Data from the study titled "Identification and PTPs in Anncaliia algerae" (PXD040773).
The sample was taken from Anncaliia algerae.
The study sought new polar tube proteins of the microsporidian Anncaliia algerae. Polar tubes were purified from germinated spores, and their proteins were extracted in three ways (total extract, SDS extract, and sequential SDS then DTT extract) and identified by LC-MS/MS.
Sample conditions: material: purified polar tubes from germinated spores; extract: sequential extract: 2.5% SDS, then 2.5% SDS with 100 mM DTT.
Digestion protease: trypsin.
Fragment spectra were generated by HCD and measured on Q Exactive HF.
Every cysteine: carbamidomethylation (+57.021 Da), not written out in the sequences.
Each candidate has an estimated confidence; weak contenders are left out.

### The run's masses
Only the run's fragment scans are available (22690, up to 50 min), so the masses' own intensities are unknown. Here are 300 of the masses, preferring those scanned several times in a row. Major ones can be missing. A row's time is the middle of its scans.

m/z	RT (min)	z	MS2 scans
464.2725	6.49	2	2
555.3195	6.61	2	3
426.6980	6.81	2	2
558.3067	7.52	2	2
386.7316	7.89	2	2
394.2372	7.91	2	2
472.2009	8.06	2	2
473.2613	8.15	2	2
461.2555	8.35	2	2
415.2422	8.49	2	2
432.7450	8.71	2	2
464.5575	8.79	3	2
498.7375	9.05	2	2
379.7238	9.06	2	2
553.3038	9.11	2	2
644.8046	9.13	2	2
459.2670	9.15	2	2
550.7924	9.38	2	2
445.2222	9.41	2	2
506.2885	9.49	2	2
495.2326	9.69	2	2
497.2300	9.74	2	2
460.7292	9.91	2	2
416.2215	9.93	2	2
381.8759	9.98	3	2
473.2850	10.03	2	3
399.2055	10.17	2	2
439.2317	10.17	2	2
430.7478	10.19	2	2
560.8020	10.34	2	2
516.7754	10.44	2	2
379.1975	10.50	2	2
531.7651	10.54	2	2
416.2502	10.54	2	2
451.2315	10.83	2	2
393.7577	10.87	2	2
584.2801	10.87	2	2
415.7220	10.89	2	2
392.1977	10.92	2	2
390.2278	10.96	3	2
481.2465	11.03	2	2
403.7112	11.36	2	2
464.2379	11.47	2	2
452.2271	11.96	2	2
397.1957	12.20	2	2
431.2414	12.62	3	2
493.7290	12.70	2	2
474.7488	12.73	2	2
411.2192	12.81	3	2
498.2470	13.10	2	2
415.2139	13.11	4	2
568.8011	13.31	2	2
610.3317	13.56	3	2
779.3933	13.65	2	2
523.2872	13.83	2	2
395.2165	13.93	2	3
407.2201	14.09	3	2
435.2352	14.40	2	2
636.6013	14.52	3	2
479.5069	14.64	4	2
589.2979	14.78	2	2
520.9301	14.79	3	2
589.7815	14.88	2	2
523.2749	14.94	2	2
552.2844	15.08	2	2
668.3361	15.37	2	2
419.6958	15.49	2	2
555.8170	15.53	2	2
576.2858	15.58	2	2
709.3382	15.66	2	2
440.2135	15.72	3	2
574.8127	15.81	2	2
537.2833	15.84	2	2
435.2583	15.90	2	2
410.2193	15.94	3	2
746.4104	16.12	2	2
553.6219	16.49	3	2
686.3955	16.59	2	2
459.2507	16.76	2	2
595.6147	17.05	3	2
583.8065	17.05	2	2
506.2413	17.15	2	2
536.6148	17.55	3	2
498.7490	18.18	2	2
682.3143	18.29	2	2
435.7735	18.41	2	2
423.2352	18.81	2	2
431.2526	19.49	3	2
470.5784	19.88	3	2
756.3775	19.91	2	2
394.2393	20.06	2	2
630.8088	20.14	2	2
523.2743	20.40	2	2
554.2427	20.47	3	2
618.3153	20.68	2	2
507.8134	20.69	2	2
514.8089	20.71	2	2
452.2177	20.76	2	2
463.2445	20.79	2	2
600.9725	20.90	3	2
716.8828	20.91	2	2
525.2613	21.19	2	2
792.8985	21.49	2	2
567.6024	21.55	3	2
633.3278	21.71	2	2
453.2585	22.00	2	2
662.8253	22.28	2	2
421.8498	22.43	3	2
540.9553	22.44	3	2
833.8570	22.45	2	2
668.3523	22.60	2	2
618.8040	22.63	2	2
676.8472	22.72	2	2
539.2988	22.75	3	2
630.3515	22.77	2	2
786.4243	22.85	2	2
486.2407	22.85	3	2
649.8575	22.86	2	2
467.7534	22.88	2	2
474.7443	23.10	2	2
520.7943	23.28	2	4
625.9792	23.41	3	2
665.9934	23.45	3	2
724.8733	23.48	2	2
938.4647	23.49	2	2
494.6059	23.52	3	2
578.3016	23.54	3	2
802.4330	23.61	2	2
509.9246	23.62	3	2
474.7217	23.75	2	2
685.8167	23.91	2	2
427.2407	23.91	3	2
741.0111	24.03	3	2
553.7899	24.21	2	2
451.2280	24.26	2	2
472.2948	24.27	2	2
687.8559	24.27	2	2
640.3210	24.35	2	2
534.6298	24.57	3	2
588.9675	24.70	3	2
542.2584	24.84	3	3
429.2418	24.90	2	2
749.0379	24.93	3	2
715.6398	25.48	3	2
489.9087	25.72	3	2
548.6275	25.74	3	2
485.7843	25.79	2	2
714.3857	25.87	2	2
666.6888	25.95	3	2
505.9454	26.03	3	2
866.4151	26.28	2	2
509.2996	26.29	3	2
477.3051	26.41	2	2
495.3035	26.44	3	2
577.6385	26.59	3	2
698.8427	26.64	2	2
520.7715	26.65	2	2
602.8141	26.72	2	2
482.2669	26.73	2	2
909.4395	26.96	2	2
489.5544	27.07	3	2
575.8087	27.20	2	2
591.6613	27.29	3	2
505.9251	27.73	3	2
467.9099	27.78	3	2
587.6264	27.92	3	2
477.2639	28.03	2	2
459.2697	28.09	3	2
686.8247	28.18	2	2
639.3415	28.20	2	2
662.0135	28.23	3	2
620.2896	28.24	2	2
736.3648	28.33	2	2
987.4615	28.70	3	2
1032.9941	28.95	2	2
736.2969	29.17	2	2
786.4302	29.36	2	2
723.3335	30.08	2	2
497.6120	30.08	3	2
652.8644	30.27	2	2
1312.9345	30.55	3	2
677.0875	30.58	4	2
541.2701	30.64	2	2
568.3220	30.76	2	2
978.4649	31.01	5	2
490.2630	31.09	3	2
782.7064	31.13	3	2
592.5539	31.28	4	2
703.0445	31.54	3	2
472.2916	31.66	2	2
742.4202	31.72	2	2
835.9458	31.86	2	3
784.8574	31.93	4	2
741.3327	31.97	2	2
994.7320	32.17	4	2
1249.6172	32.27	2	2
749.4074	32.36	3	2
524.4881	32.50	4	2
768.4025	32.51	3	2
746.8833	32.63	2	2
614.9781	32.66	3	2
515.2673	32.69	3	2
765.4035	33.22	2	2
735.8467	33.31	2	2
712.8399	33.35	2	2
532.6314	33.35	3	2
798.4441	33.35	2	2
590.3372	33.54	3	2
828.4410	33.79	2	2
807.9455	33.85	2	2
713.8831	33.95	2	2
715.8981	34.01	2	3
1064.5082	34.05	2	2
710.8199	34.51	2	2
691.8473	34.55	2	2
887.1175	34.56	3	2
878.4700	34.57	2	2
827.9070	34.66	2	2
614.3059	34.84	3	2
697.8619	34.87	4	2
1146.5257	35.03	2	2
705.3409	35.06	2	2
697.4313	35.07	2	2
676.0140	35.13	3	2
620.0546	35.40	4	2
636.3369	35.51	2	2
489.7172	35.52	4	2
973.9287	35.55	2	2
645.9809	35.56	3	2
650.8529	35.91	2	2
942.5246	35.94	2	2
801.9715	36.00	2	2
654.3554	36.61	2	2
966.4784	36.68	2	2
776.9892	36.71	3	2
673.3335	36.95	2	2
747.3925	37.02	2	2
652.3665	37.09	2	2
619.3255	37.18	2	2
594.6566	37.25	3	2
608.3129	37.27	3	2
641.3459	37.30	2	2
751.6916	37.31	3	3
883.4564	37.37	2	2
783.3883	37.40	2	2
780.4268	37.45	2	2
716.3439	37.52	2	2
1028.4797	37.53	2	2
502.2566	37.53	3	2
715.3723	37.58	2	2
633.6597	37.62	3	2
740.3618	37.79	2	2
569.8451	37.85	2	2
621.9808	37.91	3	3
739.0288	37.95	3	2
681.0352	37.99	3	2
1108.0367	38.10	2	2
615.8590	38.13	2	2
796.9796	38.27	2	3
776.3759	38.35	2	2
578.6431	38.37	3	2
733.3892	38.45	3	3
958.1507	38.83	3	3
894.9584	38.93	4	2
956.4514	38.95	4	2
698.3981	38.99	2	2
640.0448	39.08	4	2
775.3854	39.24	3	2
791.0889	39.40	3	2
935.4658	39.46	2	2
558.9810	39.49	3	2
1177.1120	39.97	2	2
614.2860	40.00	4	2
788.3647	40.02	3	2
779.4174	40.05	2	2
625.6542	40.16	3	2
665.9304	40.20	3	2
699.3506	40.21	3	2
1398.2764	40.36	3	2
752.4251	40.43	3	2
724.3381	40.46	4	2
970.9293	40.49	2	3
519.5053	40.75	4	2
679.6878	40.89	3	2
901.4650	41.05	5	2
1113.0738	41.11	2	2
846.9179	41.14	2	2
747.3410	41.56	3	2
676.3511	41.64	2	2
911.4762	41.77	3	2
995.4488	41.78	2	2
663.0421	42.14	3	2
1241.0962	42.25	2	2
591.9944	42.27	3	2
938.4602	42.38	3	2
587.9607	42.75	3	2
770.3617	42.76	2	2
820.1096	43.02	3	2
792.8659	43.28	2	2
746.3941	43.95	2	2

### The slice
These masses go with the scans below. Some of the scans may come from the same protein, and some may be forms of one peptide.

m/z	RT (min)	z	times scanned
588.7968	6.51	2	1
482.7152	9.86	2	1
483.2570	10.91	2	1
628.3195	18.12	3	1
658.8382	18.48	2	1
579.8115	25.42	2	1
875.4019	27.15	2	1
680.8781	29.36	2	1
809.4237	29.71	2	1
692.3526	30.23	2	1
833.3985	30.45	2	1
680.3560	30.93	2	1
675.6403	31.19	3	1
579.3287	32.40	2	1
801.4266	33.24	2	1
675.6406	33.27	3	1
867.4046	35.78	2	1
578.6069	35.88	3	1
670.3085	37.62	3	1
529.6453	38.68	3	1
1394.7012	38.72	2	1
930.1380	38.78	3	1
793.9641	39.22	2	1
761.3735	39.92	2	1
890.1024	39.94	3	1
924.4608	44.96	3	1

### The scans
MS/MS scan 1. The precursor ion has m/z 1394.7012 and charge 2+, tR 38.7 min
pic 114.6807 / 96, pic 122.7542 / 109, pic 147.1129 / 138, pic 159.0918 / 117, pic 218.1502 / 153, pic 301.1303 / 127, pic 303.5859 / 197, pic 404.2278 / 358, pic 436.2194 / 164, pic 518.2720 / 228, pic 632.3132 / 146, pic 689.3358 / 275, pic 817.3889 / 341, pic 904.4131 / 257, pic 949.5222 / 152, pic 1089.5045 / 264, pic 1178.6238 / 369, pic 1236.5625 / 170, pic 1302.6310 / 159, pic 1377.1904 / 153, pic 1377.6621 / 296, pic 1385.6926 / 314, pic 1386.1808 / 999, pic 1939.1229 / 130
Best hit: QGPLGPLFRPDNFIFGQSGAGNNWAK, 90%
From: Tubulin beta chain (H312_01776, A0A059F0J8)
Marked peaks: 147.11 (y1), 159.09 (immonium W), 218.15 (y2), 301.13 (internal-NW), 404.23 (y3), 436.22 (b5-NH3), 518.27 (y4), 632.31 (y5), 689.34 (y6), 817.39 (y8), 904.41 (y9), 949.52 (b9-NH3), 1089.50 (y11), 1178.62 (b11), 1236.56 (y12), 1385.69 (parent-H2O 2+), 1386.18 (parent-NH3 2+)

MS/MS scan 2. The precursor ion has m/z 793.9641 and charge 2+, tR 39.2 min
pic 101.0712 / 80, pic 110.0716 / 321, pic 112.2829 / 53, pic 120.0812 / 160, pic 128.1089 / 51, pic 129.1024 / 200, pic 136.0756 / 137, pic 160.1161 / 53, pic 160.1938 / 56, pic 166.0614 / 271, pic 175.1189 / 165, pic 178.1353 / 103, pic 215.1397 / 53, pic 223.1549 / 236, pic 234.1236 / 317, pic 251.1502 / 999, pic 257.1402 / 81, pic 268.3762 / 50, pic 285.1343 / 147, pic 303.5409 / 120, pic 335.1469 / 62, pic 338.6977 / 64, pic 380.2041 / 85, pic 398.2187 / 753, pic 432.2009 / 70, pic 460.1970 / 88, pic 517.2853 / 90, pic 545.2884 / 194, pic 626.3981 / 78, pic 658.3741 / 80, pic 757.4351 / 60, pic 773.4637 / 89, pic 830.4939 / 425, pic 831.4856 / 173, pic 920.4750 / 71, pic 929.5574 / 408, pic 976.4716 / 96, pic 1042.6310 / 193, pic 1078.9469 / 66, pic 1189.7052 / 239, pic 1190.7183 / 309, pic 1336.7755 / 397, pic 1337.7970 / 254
Best hit: LHFFIVGFAPLVAR, 99%
From: Tubulin beta chain (H312_01776, A0A059F0J8)
Marked peaks: 110.07 (immonium H), 120.08 (immonium F), 175.12 (y1), 223.15 (a2), 251.15 (b2), 257.14 (internal-HF-CO), 285.13 (internal-HF), 380.20 (b3-H2O), 398.22 (b3), 432.20 (internal-HFF), 545.29 (b4), 626.40 (y6), 658.37 (b5), 757.44 (b6), 773.46 (y7), 830.49 (y8), 929.56 (y9), 1042.63 (y10), 1189.71 (y11), 1190.72 (y11 isotope), 1336.78 (y12)

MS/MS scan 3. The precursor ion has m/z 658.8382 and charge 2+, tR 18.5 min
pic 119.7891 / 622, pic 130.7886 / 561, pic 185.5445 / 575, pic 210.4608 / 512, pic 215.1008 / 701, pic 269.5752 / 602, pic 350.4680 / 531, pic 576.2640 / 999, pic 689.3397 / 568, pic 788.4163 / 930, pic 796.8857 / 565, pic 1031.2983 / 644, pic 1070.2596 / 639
Best hit: VDNSIVIGDQEK, 90%
From: Uncharacterized protein (H312_03104, A0A059EXN5)
Marked peaks: 215.10 (b2), 576.26 (y5), 689.34 (y6), 788.42 (y7)

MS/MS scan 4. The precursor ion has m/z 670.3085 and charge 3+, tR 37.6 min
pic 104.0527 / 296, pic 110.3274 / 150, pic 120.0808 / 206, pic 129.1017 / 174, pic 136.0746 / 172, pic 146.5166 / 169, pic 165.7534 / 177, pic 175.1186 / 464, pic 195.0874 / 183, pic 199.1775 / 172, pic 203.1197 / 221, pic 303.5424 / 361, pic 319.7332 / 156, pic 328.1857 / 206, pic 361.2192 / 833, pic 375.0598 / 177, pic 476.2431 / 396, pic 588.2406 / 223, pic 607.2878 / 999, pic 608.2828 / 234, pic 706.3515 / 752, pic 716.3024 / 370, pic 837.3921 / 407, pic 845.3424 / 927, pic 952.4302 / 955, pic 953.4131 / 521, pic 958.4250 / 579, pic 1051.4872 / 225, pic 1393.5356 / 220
Best hit: GHYTEGAELVDMVMDSVR, 99%
From: Tubulin beta chain (H312_01776, A0A059F0J8)
Marked peaks: 104.05 (immonium M), 136.07 (immonium Y), 175.12 (y1), 195.09 (b2), 328.19 (internal-LVD), 361.22 (y3), 476.24 (y4), 588.24 (b5), 607.29 (y5), 706.35 (y6), 716.30 (b7), 837.39 (y7), 845.34 (b8), 952.43 (y8), 958.43 (b9), 1051.49 (y9)

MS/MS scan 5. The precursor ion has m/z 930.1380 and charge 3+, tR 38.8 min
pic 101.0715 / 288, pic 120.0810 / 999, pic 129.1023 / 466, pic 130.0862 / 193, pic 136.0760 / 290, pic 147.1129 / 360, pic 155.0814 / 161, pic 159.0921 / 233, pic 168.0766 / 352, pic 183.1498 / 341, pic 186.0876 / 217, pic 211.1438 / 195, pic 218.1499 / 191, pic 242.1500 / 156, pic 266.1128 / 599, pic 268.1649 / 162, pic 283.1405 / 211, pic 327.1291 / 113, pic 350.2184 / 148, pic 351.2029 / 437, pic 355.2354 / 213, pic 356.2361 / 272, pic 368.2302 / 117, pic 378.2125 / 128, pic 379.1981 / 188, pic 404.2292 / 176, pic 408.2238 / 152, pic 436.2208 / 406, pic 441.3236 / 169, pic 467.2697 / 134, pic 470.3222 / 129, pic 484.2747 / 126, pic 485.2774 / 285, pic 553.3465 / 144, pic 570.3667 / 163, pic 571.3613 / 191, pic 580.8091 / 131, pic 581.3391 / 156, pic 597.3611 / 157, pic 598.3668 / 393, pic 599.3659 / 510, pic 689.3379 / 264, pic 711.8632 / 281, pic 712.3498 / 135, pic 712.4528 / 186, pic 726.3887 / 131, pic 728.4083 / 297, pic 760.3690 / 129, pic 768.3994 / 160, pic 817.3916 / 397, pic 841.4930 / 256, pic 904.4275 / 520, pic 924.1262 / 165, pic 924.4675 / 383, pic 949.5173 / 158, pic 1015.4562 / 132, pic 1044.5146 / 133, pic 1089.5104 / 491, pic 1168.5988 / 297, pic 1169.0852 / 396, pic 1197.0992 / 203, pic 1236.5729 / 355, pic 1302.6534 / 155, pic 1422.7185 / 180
The same neutral mass as scan 1, in a different charge state and at about the same time. Recurring here: that scan's y1, y2, y3, y6, y8, y9, y11 and y12.
Best hit: QGPLGPLFRPDNFIFGQSGAGNNWAK, 99%
From: Tubulin beta chain (H312_01776, A0A059F0J8)
Marked peaks: 101.07 (a1), 120.08 (immonium F), 129.10 (y1-H2O), 130.09 (y1-NH3), 147.11 (y1), 155.08 (internal-GP), 159.09 (immonium W), 168.08 (b2-H2O), 183.15 (internal-PL-CO), 186.09 (b2), 211.14 (internal-PL), 218.15 (y2), 266.11 (b3-NH3), 268.16 (internal-GPL), 283.14 (b3), 327.13 (internal-PDN), 378.21 (b4-H2O), 379.20 (b4-NH3), 404.23 (y3), 436.22 (b5-NH3), 580.81 (b11-H2O 2+), 689.34 (y6), 711.86 (b13-NH3 2+), 726.39 (internal-PLFRPD), 760.37 (y7), 768.40 (b14-NH3 2+), 817.39 (y8), 904.43 (y9), 924.13 (parent-H2O 3+), 924.47 (parent-NH3 3+), 949.52 (b9-NH3), 1015.46 (y10-NH3), 1089.51 (y11), 1197.10 (y22 2+), 1236.57 (y12), 1422.72 (b13-NH3)

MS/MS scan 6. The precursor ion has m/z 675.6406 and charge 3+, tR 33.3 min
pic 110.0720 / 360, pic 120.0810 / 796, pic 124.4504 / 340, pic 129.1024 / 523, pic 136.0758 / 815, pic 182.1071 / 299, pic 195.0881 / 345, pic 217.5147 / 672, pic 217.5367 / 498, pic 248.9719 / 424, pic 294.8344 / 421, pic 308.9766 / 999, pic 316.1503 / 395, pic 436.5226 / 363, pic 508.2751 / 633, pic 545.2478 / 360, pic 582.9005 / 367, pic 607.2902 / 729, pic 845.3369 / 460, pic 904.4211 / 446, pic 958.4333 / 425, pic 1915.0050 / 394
Against scan 4, the neutral mass is about 16.00 Da heavier. Recurring here: that scan's b2, b8, b9 and y5.
Best hit: GHYTEGAELVDM(+15.99)VMDSVR, 60%
From: Tubulin beta chain (H312_01776, A0A059F0J8), if the peptide is right
Marked peaks: 110.07 (immonium H), 136.08 (immonium Y), 195.09 (b2), 607.29 (y5), 845.34 (b8), 904.42 (y8-CH4SO), 958.43 (b9)

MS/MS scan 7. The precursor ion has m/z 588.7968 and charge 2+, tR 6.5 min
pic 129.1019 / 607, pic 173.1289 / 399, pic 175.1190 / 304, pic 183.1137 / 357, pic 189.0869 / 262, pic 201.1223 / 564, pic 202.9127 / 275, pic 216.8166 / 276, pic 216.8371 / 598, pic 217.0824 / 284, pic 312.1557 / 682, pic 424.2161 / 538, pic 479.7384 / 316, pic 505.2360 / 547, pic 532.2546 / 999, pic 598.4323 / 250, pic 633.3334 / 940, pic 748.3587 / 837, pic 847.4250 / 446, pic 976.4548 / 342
Best hit: LSEVDKSNER, 99%
From: Uncharacterized protein (H312_03104, A0A059EXN5)
Marked peaks: 173.13 (a2), 175.12 (y1), 183.11 (b2-H2O), 189.09 (internal-SE-CO), 201.12 (b2), 217.08 (internal-SE), 312.16 (b3-H2O), 424.22 (y7 2+), 505.24 (y4), 532.25 (y9 2+), 633.33 (y5), 748.36 (y6), 847.43 (y7)

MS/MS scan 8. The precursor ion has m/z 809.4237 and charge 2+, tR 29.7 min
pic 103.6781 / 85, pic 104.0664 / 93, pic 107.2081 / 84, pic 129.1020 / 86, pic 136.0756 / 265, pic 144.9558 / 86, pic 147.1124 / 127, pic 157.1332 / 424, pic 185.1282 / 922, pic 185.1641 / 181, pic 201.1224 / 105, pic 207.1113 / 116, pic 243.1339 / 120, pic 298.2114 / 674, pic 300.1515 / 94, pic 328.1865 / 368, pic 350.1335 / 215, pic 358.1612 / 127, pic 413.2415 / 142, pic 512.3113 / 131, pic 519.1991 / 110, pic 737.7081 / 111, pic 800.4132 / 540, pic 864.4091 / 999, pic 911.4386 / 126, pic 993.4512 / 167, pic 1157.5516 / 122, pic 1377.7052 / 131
Best hit: AILVDLEPGTM(+15.99)DTVK, 90%
From: Tubulin beta chain (H312_01776, A0A059F0J8)
Marked peaks: 129.10 (y1-H2O), 147.11 (y1), 157.13 (a2), 185.13 (b2), 201.12 (internal-TV), 243.13 (internal-LE), 298.21 (b3), 328.19 (internal-LVD), 358.16 (internal-DLE), 512.31 (b5), 800.41 (parent-H2O 2+), 864.41 (y8), 993.45 (y9)

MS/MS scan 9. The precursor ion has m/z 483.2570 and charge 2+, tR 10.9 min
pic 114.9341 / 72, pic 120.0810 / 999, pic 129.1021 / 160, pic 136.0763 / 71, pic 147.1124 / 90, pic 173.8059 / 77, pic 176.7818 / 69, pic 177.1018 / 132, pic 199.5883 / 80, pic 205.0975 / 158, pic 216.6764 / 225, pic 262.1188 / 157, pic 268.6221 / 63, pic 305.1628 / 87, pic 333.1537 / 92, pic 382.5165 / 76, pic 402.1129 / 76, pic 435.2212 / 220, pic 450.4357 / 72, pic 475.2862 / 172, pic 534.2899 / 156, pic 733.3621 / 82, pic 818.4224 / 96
Best hit: FGGAVVSNSK, 99%
From: Uncharacterized protein (H312_03104, A0A059EXN5)
Marked peaks: 120.08 (immonium F), 129.10 (y1-H2O), 147.11 (y1), 177.10 (a2), 205.10 (b2), 262.12 (b3), 305.16 (a4), 333.15 (b4), 435.22 (y4), 534.29 (y5)

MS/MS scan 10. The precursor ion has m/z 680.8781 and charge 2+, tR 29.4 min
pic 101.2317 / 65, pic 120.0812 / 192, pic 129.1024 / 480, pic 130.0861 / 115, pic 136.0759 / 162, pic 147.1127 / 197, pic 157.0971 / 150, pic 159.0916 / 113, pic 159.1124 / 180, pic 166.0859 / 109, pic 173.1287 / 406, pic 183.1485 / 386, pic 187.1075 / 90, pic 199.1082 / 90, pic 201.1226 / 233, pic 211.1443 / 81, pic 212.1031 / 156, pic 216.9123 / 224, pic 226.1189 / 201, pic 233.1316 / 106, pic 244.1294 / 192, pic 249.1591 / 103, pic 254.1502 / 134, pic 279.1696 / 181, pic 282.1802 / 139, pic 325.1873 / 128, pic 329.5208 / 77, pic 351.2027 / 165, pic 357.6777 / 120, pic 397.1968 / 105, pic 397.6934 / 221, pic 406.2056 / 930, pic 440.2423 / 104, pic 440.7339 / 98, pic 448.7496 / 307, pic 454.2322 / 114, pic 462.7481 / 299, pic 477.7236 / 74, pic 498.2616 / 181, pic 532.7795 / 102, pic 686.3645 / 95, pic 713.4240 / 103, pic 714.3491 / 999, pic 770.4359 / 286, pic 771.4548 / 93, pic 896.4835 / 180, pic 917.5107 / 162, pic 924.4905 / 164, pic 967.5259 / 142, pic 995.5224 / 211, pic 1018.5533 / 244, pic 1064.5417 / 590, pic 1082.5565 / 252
Best hit: GVSVTFGPNELIK, 99%
From: Serine/threonine-protein phosphatase (H312_00179, A0A059F6B8)
Marked peaks: 120.08 (immonium F), 129.10 (a2), 130.09 (y1-NH3), 147.11 (y1), 157.10 (b2), 226.12 (b3-H2O), 244.13 (b3), 325.19 (b4-H2O), 454.23 (internal-PNEL), 713.42 (y6), 770.44 (y7), 917.51 (y8), 1018.55 (y9)

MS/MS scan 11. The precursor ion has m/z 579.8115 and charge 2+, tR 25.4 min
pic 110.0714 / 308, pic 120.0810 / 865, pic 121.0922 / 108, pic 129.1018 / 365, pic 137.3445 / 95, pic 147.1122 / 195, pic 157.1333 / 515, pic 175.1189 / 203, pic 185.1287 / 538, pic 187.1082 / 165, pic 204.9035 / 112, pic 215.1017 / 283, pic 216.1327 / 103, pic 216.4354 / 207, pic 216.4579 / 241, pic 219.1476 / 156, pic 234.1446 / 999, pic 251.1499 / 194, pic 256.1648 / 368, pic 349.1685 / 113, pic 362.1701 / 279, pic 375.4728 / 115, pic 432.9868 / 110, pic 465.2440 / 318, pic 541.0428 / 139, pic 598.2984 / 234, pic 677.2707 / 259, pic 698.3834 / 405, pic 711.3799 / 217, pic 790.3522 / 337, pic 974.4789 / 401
Best hit: VDFVHIVDSK, 99%
From: Uncharacterized protein (H312_03104, A0A059EXN5)
Marked peaks: 110.07 (immonium H), 120.08 (immonium F), 129.10 (y1-H2O), 147.11 (y1), 187.11 (a2), 215.10 (b2), 216.13 (y2-H2O), 234.14 (y2), 251.15 (internal-HI), 349.17 (y3), 362.17 (b3), 465.24 (internal-HIVD), 598.30 (b5), 698.38 (y6), 711.38 (b6)

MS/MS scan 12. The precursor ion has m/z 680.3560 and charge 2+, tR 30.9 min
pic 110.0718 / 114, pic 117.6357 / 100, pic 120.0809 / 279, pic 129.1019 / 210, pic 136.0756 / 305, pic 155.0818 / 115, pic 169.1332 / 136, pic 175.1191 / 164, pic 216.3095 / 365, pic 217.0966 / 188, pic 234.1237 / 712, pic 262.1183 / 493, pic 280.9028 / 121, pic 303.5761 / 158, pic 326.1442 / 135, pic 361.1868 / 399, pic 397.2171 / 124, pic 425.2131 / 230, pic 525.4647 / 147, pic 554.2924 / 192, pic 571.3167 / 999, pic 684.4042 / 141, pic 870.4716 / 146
Best hit: NFVEWIPNNVK, 99%
From: Tubulin beta chain (H312_01776, A0A059F0J8)
Marked peaks: 120.08 (immonium F), 129.10 (y1-H2O), 234.12 (a2), 262.12 (b2), 326.14 (internal-PNN), 361.19 (b3), 425.21 (internal-PNNV), 554.29 (y5-NH3), 571.32 (y5), 684.40 (y6)

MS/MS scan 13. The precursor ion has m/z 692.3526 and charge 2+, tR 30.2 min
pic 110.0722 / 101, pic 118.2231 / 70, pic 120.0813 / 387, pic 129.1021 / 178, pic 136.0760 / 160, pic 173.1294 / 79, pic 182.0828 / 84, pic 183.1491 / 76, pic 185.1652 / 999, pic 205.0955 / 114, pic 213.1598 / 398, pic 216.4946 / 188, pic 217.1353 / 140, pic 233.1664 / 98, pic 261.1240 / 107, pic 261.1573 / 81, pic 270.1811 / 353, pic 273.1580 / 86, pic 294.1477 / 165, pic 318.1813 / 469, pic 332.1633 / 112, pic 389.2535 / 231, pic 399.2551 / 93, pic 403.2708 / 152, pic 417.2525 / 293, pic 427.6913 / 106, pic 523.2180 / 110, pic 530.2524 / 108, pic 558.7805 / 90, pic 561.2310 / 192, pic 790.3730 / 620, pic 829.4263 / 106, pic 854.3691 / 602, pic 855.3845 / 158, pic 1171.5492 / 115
Best hit: VIGFLPYANDM(+15.99)K, 99%
From: Uncharacterized protein (H312_03104, A0A059EXN5)
Marked peaks: 120.08 (immonium F), 129.10 (y1-H2O), 136.08 (immonium Y), 185.17 (a2), 205.10 (internal-GF), 213.16 (b2), 233.17 (internal-FL-CO), 261.12 (internal-PY), 261.16 (internal-FL), 270.18 (b3), 294.15 (y2), 318.18 (internal-IGF), 332.16 (internal-PYA), 389.25 (a4), 417.25 (b4), 427.69 (y7 2+), 523.22 (y4), 561.23 (internal-PYAND), 790.37 (y7-CH4SO), 854.37 (y7), 1171.55 (y10)

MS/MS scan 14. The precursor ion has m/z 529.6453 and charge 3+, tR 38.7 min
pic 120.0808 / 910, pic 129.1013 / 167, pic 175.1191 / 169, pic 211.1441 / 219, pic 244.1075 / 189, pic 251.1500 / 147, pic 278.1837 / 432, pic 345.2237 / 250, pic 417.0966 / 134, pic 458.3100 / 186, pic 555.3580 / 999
Best hit: LHFFIVGFAPLVAR, 90%
From: Tubulin beta chain (H312_01776, A0A059F0J8)
Marked peaks: 120.08 (immonium F), 175.12 (y1), 211.14 (internal-PL), 251.15 (b2), 278.18 (y5 2+), 345.22 (y3), 458.31 (y4), 555.36 (y5)

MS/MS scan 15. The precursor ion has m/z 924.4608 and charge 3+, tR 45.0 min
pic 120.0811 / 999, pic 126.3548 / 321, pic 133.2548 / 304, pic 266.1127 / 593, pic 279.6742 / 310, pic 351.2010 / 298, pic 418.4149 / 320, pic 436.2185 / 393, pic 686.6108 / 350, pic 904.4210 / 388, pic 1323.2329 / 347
Best hit: (-17.03)-QGPLGPLFRPDNFIFGQSGAGNNWAK, 60%
From: Tubulin beta chain (H312_01776, A0A059F0J8), if the peptide is right
Marked peaks: 120.08 (immonium F), 266.11 (b3), 436.22 (b5), 904.42 (y9)

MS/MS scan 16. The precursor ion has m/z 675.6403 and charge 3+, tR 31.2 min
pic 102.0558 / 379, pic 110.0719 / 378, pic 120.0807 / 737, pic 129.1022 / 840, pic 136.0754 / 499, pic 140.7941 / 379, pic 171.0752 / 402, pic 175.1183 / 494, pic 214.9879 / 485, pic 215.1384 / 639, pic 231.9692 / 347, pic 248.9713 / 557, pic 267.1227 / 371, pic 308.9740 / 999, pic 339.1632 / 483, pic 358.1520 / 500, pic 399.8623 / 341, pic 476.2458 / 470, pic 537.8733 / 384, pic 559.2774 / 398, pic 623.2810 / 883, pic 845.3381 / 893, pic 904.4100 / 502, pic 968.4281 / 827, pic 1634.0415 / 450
Relative to scan 4, the neutral mass is about 16.00 Da heavier. Shared peaks include scan 4's b8, y1 and y4. Moved by the same mass: scan 4's y5 to 623.28, y8 to 968.43.
Best hit: GHYTEGAELVDMVM(+15.99)DSVR, 85%
From: Tubulin beta chain (H312_01776, A0A059F0J8)
Marked peaks: 102.06 (immonium E), 110.07 (immonium H), 136.08 (immonium Y), 175.12 (y1), 358.15 (b3), 476.25 (y4), 623.28 (y5), 845.34 (b8), 968.43 (y8)

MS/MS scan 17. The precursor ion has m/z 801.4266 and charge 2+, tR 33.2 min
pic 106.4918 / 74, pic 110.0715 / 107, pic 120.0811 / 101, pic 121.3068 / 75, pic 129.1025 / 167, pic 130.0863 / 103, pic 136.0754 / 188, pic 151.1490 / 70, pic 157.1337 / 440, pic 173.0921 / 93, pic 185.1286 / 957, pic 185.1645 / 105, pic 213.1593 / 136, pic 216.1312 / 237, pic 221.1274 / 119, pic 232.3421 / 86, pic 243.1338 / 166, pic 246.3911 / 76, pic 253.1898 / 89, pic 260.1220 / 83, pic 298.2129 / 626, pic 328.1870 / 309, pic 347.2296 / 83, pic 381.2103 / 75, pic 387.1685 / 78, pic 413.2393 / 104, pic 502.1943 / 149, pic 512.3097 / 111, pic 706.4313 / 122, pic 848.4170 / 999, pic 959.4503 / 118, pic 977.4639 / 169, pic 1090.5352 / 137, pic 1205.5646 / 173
Compared with scan 8, this peptide measures about 15.99 Da lighter. Recurring here: scan 8's b2, b3 and b5. Moved by the same mass: scan 8's y8 to 848.42, y9 to 977.46.
Best hit: AILVDLEPGTMDTVK, 99%
From: Tubulin beta chain (H312_01776, A0A059F0J8)
Marked peaks: 129.10 (y1-H2O), 130.09 (y1-NH3), 157.13 (a2), 185.13 (b2), 185.16 (internal-LV-CO), 213.16 (internal-LV), 243.13 (internal-LE), 298.21 (b3), 328.19 (internal-LVD), 347.23 (y3), 387.17 (internal-PGTM), 502.19 (internal-PGTMD), 512.31 (b5), 848.42 (y8), 959.45 (y9-H2O), 977.46 (y9), 1090.54 (y10), 1205.56 (y11)

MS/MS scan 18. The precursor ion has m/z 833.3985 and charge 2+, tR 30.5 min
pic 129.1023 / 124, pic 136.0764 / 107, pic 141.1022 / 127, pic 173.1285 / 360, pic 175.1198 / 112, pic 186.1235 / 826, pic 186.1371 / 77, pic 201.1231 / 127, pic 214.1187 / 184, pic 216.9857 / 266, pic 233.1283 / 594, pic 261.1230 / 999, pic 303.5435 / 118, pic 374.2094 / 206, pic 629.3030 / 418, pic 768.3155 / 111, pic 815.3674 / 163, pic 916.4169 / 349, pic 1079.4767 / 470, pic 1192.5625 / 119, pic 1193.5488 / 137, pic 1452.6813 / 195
Best hit: NVPYIYTADGYSFR, 99%
From: Uncharacterized protein (H312_03104, A0A059EXN5)
Marked peaks: 136.08 (immonium Y), 175.12 (y1), 186.12 (a2), 214.12 (b2), 233.13 (internal-PY-CO), 261.12 (internal-PY), 374.21 (internal-PYI), 629.30 (y5), 815.37 (y7), 916.42 (y8), 1079.48 (y9), 1192.56 (y10), 1452.68 (y12)

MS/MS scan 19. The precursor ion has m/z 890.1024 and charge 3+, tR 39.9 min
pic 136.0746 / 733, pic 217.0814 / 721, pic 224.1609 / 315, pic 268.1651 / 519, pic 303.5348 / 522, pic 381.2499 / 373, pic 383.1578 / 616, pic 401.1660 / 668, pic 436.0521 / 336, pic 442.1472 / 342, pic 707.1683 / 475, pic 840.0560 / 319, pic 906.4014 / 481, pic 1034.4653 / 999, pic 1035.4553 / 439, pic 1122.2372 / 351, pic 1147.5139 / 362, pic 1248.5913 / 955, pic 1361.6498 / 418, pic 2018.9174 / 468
Best hit: TDTTYPLGIMDVLTIQSTNEHYR, 60%
From: Uncharacterized protein (H312_03104, A0A059EXN5), if the peptide is right
Marked peaks: 136.07 (immonium Y), 217.08 (b2), 268.17 (internal-PLG), 381.25 (internal-PLGI), 401.17 (b4-H2O), 906.40 (y7), 1034.47 (y8), 1248.59 (y10)

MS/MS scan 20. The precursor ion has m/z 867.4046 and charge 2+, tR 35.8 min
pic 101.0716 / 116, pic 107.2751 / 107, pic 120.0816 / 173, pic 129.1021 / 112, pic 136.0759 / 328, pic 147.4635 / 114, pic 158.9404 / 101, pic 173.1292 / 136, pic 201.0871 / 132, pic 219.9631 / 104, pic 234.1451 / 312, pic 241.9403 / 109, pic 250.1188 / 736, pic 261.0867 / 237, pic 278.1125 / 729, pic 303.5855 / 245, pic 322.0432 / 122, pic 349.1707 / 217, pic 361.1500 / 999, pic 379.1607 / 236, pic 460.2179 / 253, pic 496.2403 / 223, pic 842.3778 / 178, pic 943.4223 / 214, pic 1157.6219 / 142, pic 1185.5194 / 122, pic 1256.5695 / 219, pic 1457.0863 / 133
Best hit: NYTVAELTSQMFDSK, 99%
From: Tubulin beta chain (H312_01776, A0A059F0J8)
Marked peaks: 101.07 (immonium Q), 120.08 (immonium F), 129.10 (y1-H2O), 136.08 (immonium Y), 201.09 (internal-AE), 234.15 (y2), 250.12 (a2), 261.09 (b2-NH3), 278.11 (b2), 349.17 (y3), 361.15 (b3-H2O), 379.16 (b3), 460.22 (b4-H2O), 496.24 (y4), 842.38 (y7), 943.42 (y8), 1256.57 (y11)

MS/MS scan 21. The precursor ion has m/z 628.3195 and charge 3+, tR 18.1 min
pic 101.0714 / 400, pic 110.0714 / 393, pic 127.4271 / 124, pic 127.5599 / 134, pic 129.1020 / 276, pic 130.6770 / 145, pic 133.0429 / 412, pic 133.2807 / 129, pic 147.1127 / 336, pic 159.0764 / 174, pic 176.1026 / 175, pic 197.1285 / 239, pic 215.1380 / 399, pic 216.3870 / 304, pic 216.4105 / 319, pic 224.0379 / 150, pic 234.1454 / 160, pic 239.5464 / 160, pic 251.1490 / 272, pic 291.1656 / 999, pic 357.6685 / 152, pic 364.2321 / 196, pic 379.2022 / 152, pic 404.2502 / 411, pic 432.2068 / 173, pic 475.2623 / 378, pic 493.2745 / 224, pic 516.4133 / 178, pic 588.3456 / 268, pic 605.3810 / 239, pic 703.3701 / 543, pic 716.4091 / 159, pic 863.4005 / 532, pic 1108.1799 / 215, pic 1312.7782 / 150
Best hit: EIIHLQTGQCGNQIGSK, 90%
From: Tubulin beta chain (H312_01776, A0A059F0J8)
Marked peaks: 101.07 (immonium Q), 110.07 (immonium H), 129.10 (y1-H2O), 133.04 (immonium C(cam)), 147.11 (y1), 159.08 (internal-TG), 215.14 (a2), 234.15 (y2), 251.15 (internal-IH), 291.17 (y3), 364.23 (internal-IIH), 404.25 (y4), 432.21 (y8 2+), 475.26 (b4-H2O), 493.27 (b4), 588.35 (b5-H2O), 703.37 (y7), 716.41 (b6-H2O), 863.40 (y8)

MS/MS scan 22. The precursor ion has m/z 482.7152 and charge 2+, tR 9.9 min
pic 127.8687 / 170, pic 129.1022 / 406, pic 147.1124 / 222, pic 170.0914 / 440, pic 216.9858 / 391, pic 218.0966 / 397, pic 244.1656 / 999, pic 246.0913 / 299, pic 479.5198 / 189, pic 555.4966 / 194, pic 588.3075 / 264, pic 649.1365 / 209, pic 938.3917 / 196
Best hit: NMMAASDPK, 99%
From: Tubulin beta chain (H312_01776, A0A059F0J8)
Marked peaks: 129.10 (y1-H2O), 147.11 (y1), 218.10 (a2), 244.17 (y2), 246.09 (b2), 588.31 (y6)

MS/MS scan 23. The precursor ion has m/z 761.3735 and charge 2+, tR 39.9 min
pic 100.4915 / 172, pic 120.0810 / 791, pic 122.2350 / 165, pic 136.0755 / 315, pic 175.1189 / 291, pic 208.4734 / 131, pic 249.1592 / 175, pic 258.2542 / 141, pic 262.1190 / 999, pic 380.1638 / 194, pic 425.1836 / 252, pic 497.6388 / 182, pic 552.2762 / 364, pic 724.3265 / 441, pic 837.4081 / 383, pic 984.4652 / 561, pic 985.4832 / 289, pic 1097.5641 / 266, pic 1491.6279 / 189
Best hit: FNYLFLGDYVDR, 99%
From: Serine/threonine-protein phosphatase (H312_00179, A0A059F6B8)
Marked peaks: 120.08 (immonium F), 136.08 (immonium Y), 175.12 (y1), 262.12 (b2), 425.18 (b3), 552.28 (y4), 724.33 (y6), 837.41 (y7), 1097.56 (y9)

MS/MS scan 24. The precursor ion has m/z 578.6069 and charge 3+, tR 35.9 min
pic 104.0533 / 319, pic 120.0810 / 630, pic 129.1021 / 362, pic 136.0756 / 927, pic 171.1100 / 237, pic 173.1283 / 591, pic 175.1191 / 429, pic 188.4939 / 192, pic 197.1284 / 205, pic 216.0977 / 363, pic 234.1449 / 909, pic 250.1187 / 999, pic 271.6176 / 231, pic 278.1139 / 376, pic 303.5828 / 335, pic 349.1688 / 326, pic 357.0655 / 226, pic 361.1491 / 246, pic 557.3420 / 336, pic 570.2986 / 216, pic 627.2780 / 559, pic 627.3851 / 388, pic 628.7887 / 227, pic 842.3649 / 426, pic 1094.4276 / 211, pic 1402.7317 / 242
The same neutral mass as scan 20, in a different charge state and at about the same time. Recurring here: scan 20's b2, y2, y3 and y7.
Best hit: NYTVAELTSQMFDSK, 90%
From: Tubulin beta chain (H312_01776, A0A059F0J8)
Marked peaks: 104.05 (immonium M), 120.08 (immonium F), 129.10 (y1-H2O), 136.08 (immonium Y), 171.11 (internal-VA), 216.10 (internal-SQ), 234.14 (y2), 250.12 (a2), 278.11 (b2), 349.17 (y3), 361.15 (b3-H2O), 627.28 (y5), 628.79 (y11 2+), 842.36 (y7)

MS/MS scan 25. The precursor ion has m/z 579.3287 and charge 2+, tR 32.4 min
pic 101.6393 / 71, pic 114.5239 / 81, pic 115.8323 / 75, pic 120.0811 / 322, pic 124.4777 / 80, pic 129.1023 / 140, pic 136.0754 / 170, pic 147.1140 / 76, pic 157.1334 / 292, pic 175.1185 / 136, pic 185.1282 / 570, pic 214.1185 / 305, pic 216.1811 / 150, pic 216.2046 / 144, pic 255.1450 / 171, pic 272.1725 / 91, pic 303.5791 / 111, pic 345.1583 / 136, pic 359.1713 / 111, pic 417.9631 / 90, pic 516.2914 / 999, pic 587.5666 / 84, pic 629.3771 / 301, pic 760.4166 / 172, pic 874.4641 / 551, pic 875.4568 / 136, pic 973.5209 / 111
Best hit: LAVNMIPFPR, 99%
From: Tubulin beta chain (H312_01776, A0A059F0J8)
Marked peaks: 120.08 (immonium F), 157.13 (a2), 175.12 (y1), 185.13 (b2), 214.12 (internal-VN), 255.15 (y2-NH3), 272.17 (y2), 345.16 (internal-VNM), 359.17 (internal-NMI), 516.29 (y4), 629.38 (y5), 760.42 (y6), 874.46 (y7), 973.52 (y8)

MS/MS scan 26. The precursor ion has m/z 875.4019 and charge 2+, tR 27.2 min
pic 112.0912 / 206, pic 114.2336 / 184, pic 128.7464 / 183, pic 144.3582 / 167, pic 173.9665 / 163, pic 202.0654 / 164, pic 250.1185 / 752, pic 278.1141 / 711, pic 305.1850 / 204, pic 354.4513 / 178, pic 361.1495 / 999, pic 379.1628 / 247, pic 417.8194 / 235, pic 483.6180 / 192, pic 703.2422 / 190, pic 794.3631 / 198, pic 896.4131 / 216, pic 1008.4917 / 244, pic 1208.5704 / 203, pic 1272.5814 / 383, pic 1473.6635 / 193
Against scan 20, this peptide measures about 15.99 Da heavier. Recurring here: that scan's b2 and b3. Moved by the same mass: scan 20's y11 to 1272.58.
Best hit: NYTVAELTSQM(+15.99)FDSK, 60%
From: Tubulin beta chain (H312_01776, A0A059F0J8), if the peptide is right
Marked peaks: 250.12 (a2), 278.11 (b2), 361.15 (b3-H2O), 379.16 (b3), 794.36 (y7-CH4SO), 1272.58 (y11)

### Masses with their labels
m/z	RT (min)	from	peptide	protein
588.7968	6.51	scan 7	LSEVDKSNER	Uncharacterized protein (A0A059EXN5)
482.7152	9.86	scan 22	NMMAASDPK	Tubulin beta chain (A0A059F0J8)
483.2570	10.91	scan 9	FGGAVVSNSK	Uncharacterized protein (A0A059EXN5)
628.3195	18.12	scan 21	EIIHLQTGQCGNQIGSK	Tubulin beta chain (A0A059F0J8)
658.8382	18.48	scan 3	VDNSIVIGDQEK	Uncharacterized protein (A0A059EXN5)
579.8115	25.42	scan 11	VDFVHIVDSK	Uncharacterized protein (A0A059EXN5)
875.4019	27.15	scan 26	NYTVAELTSQM(+15.99)FDSK (uncertain)	Tubulin beta chain (A0A059F0J8), if the peptide is right
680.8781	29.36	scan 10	GVSVTFGPNELIK	Serine/threonine-protein phosphatase (A0A059F6B8)
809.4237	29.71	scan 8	AILVDLEPGTM(+15.99)DTVK	Tubulin beta chain (A0A059F0J8)
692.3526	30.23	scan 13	VIGFLPYANDM(+15.99)K	Uncharacterized protein (A0A059EXN5)
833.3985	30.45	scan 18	NVPYIYTADGYSFR	Uncharacterized protein (A0A059EXN5)
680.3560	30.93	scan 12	NFVEWIPNNVK	Tubulin beta chain (A0A059F0J8)
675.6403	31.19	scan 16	GHYTEGAELVDMVM(+15.99)DSVR	Tubulin beta chain (A0A059F0J8)
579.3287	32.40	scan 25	LAVNMIPFPR	Tubulin beta chain (A0A059F0J8)
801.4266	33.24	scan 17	AILVDLEPGTMDTVK	Tubulin beta chain (A0A059F0J8)
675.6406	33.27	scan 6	GHYTEGAELVDM(+15.99)VMDSVR (uncertain)	Tubulin beta chain (A0A059F0J8), if the peptide is right
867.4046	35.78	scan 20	NYTVAELTSQMFDSK	Tubulin beta chain (A0A059F0J8)
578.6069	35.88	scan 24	NYTVAELTSQMFDSK	Tubulin beta chain (A0A059F0J8)
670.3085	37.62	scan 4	GHYTEGAELVDMVMDSVR	Tubulin beta chain (A0A059F0J8)
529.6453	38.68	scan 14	LHFFIVGFAPLVAR	Tubulin beta chain (A0A059F0J8)
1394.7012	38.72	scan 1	QGPLGPLFRPDNFIFGQSGAGNNWAK	Tubulin beta chain (A0A059F0J8)
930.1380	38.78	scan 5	QGPLGPLFRPDNFIFGQSGAGNNWAK	Tubulin beta chain (A0A059F0J8)
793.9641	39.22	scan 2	LHFFIVGFAPLVAR	Tubulin beta chain (A0A059F0J8)
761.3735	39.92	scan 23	FNYLFLGDYVDR	Serine/threonine-protein phosphatase (A0A059F6B8)
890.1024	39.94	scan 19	TDTTYPLGIMDVLTIQSTNEHYR (uncertain)	Uncharacterized protein (A0A059EXN5), if the peptide is right
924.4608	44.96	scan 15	(-17.03)-QGPLGPLFRPDNFIFGQSGAGNNWAK (uncertain)	Tubulin beta chain (A0A059F0J8), if the peptide is right

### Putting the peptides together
- Scans 1, 2, 4, 5, 8, 12, 14, 16, 17, 20, 21, 22, 24 and 25: 9 peptides of Tubulin beta chain (H312_01776, A0A059F0J8). These scans cover residues 3-19, 63-121, 253-276, 283-306 and 340-350 of its 439 residues. Scans 6, 15 and 26 may belong here too.
- Scans 3, 7, 9, 11, 13 and 18: 6 peptides of Uncharacterized protein (H312_03104, A0A059EXN5). These scans cover residues 135-148, 169-180, 205-214, 222-233 and 246-265 of its 271 residues. Scan 19 may belong here too.
- Scans 10 and 23: 2 peptides of Serine/threonine-protein phosphatase (H312_00179, A0A059F6B8). These scans cover residues 84-95 and 221-233 of its 312 residues.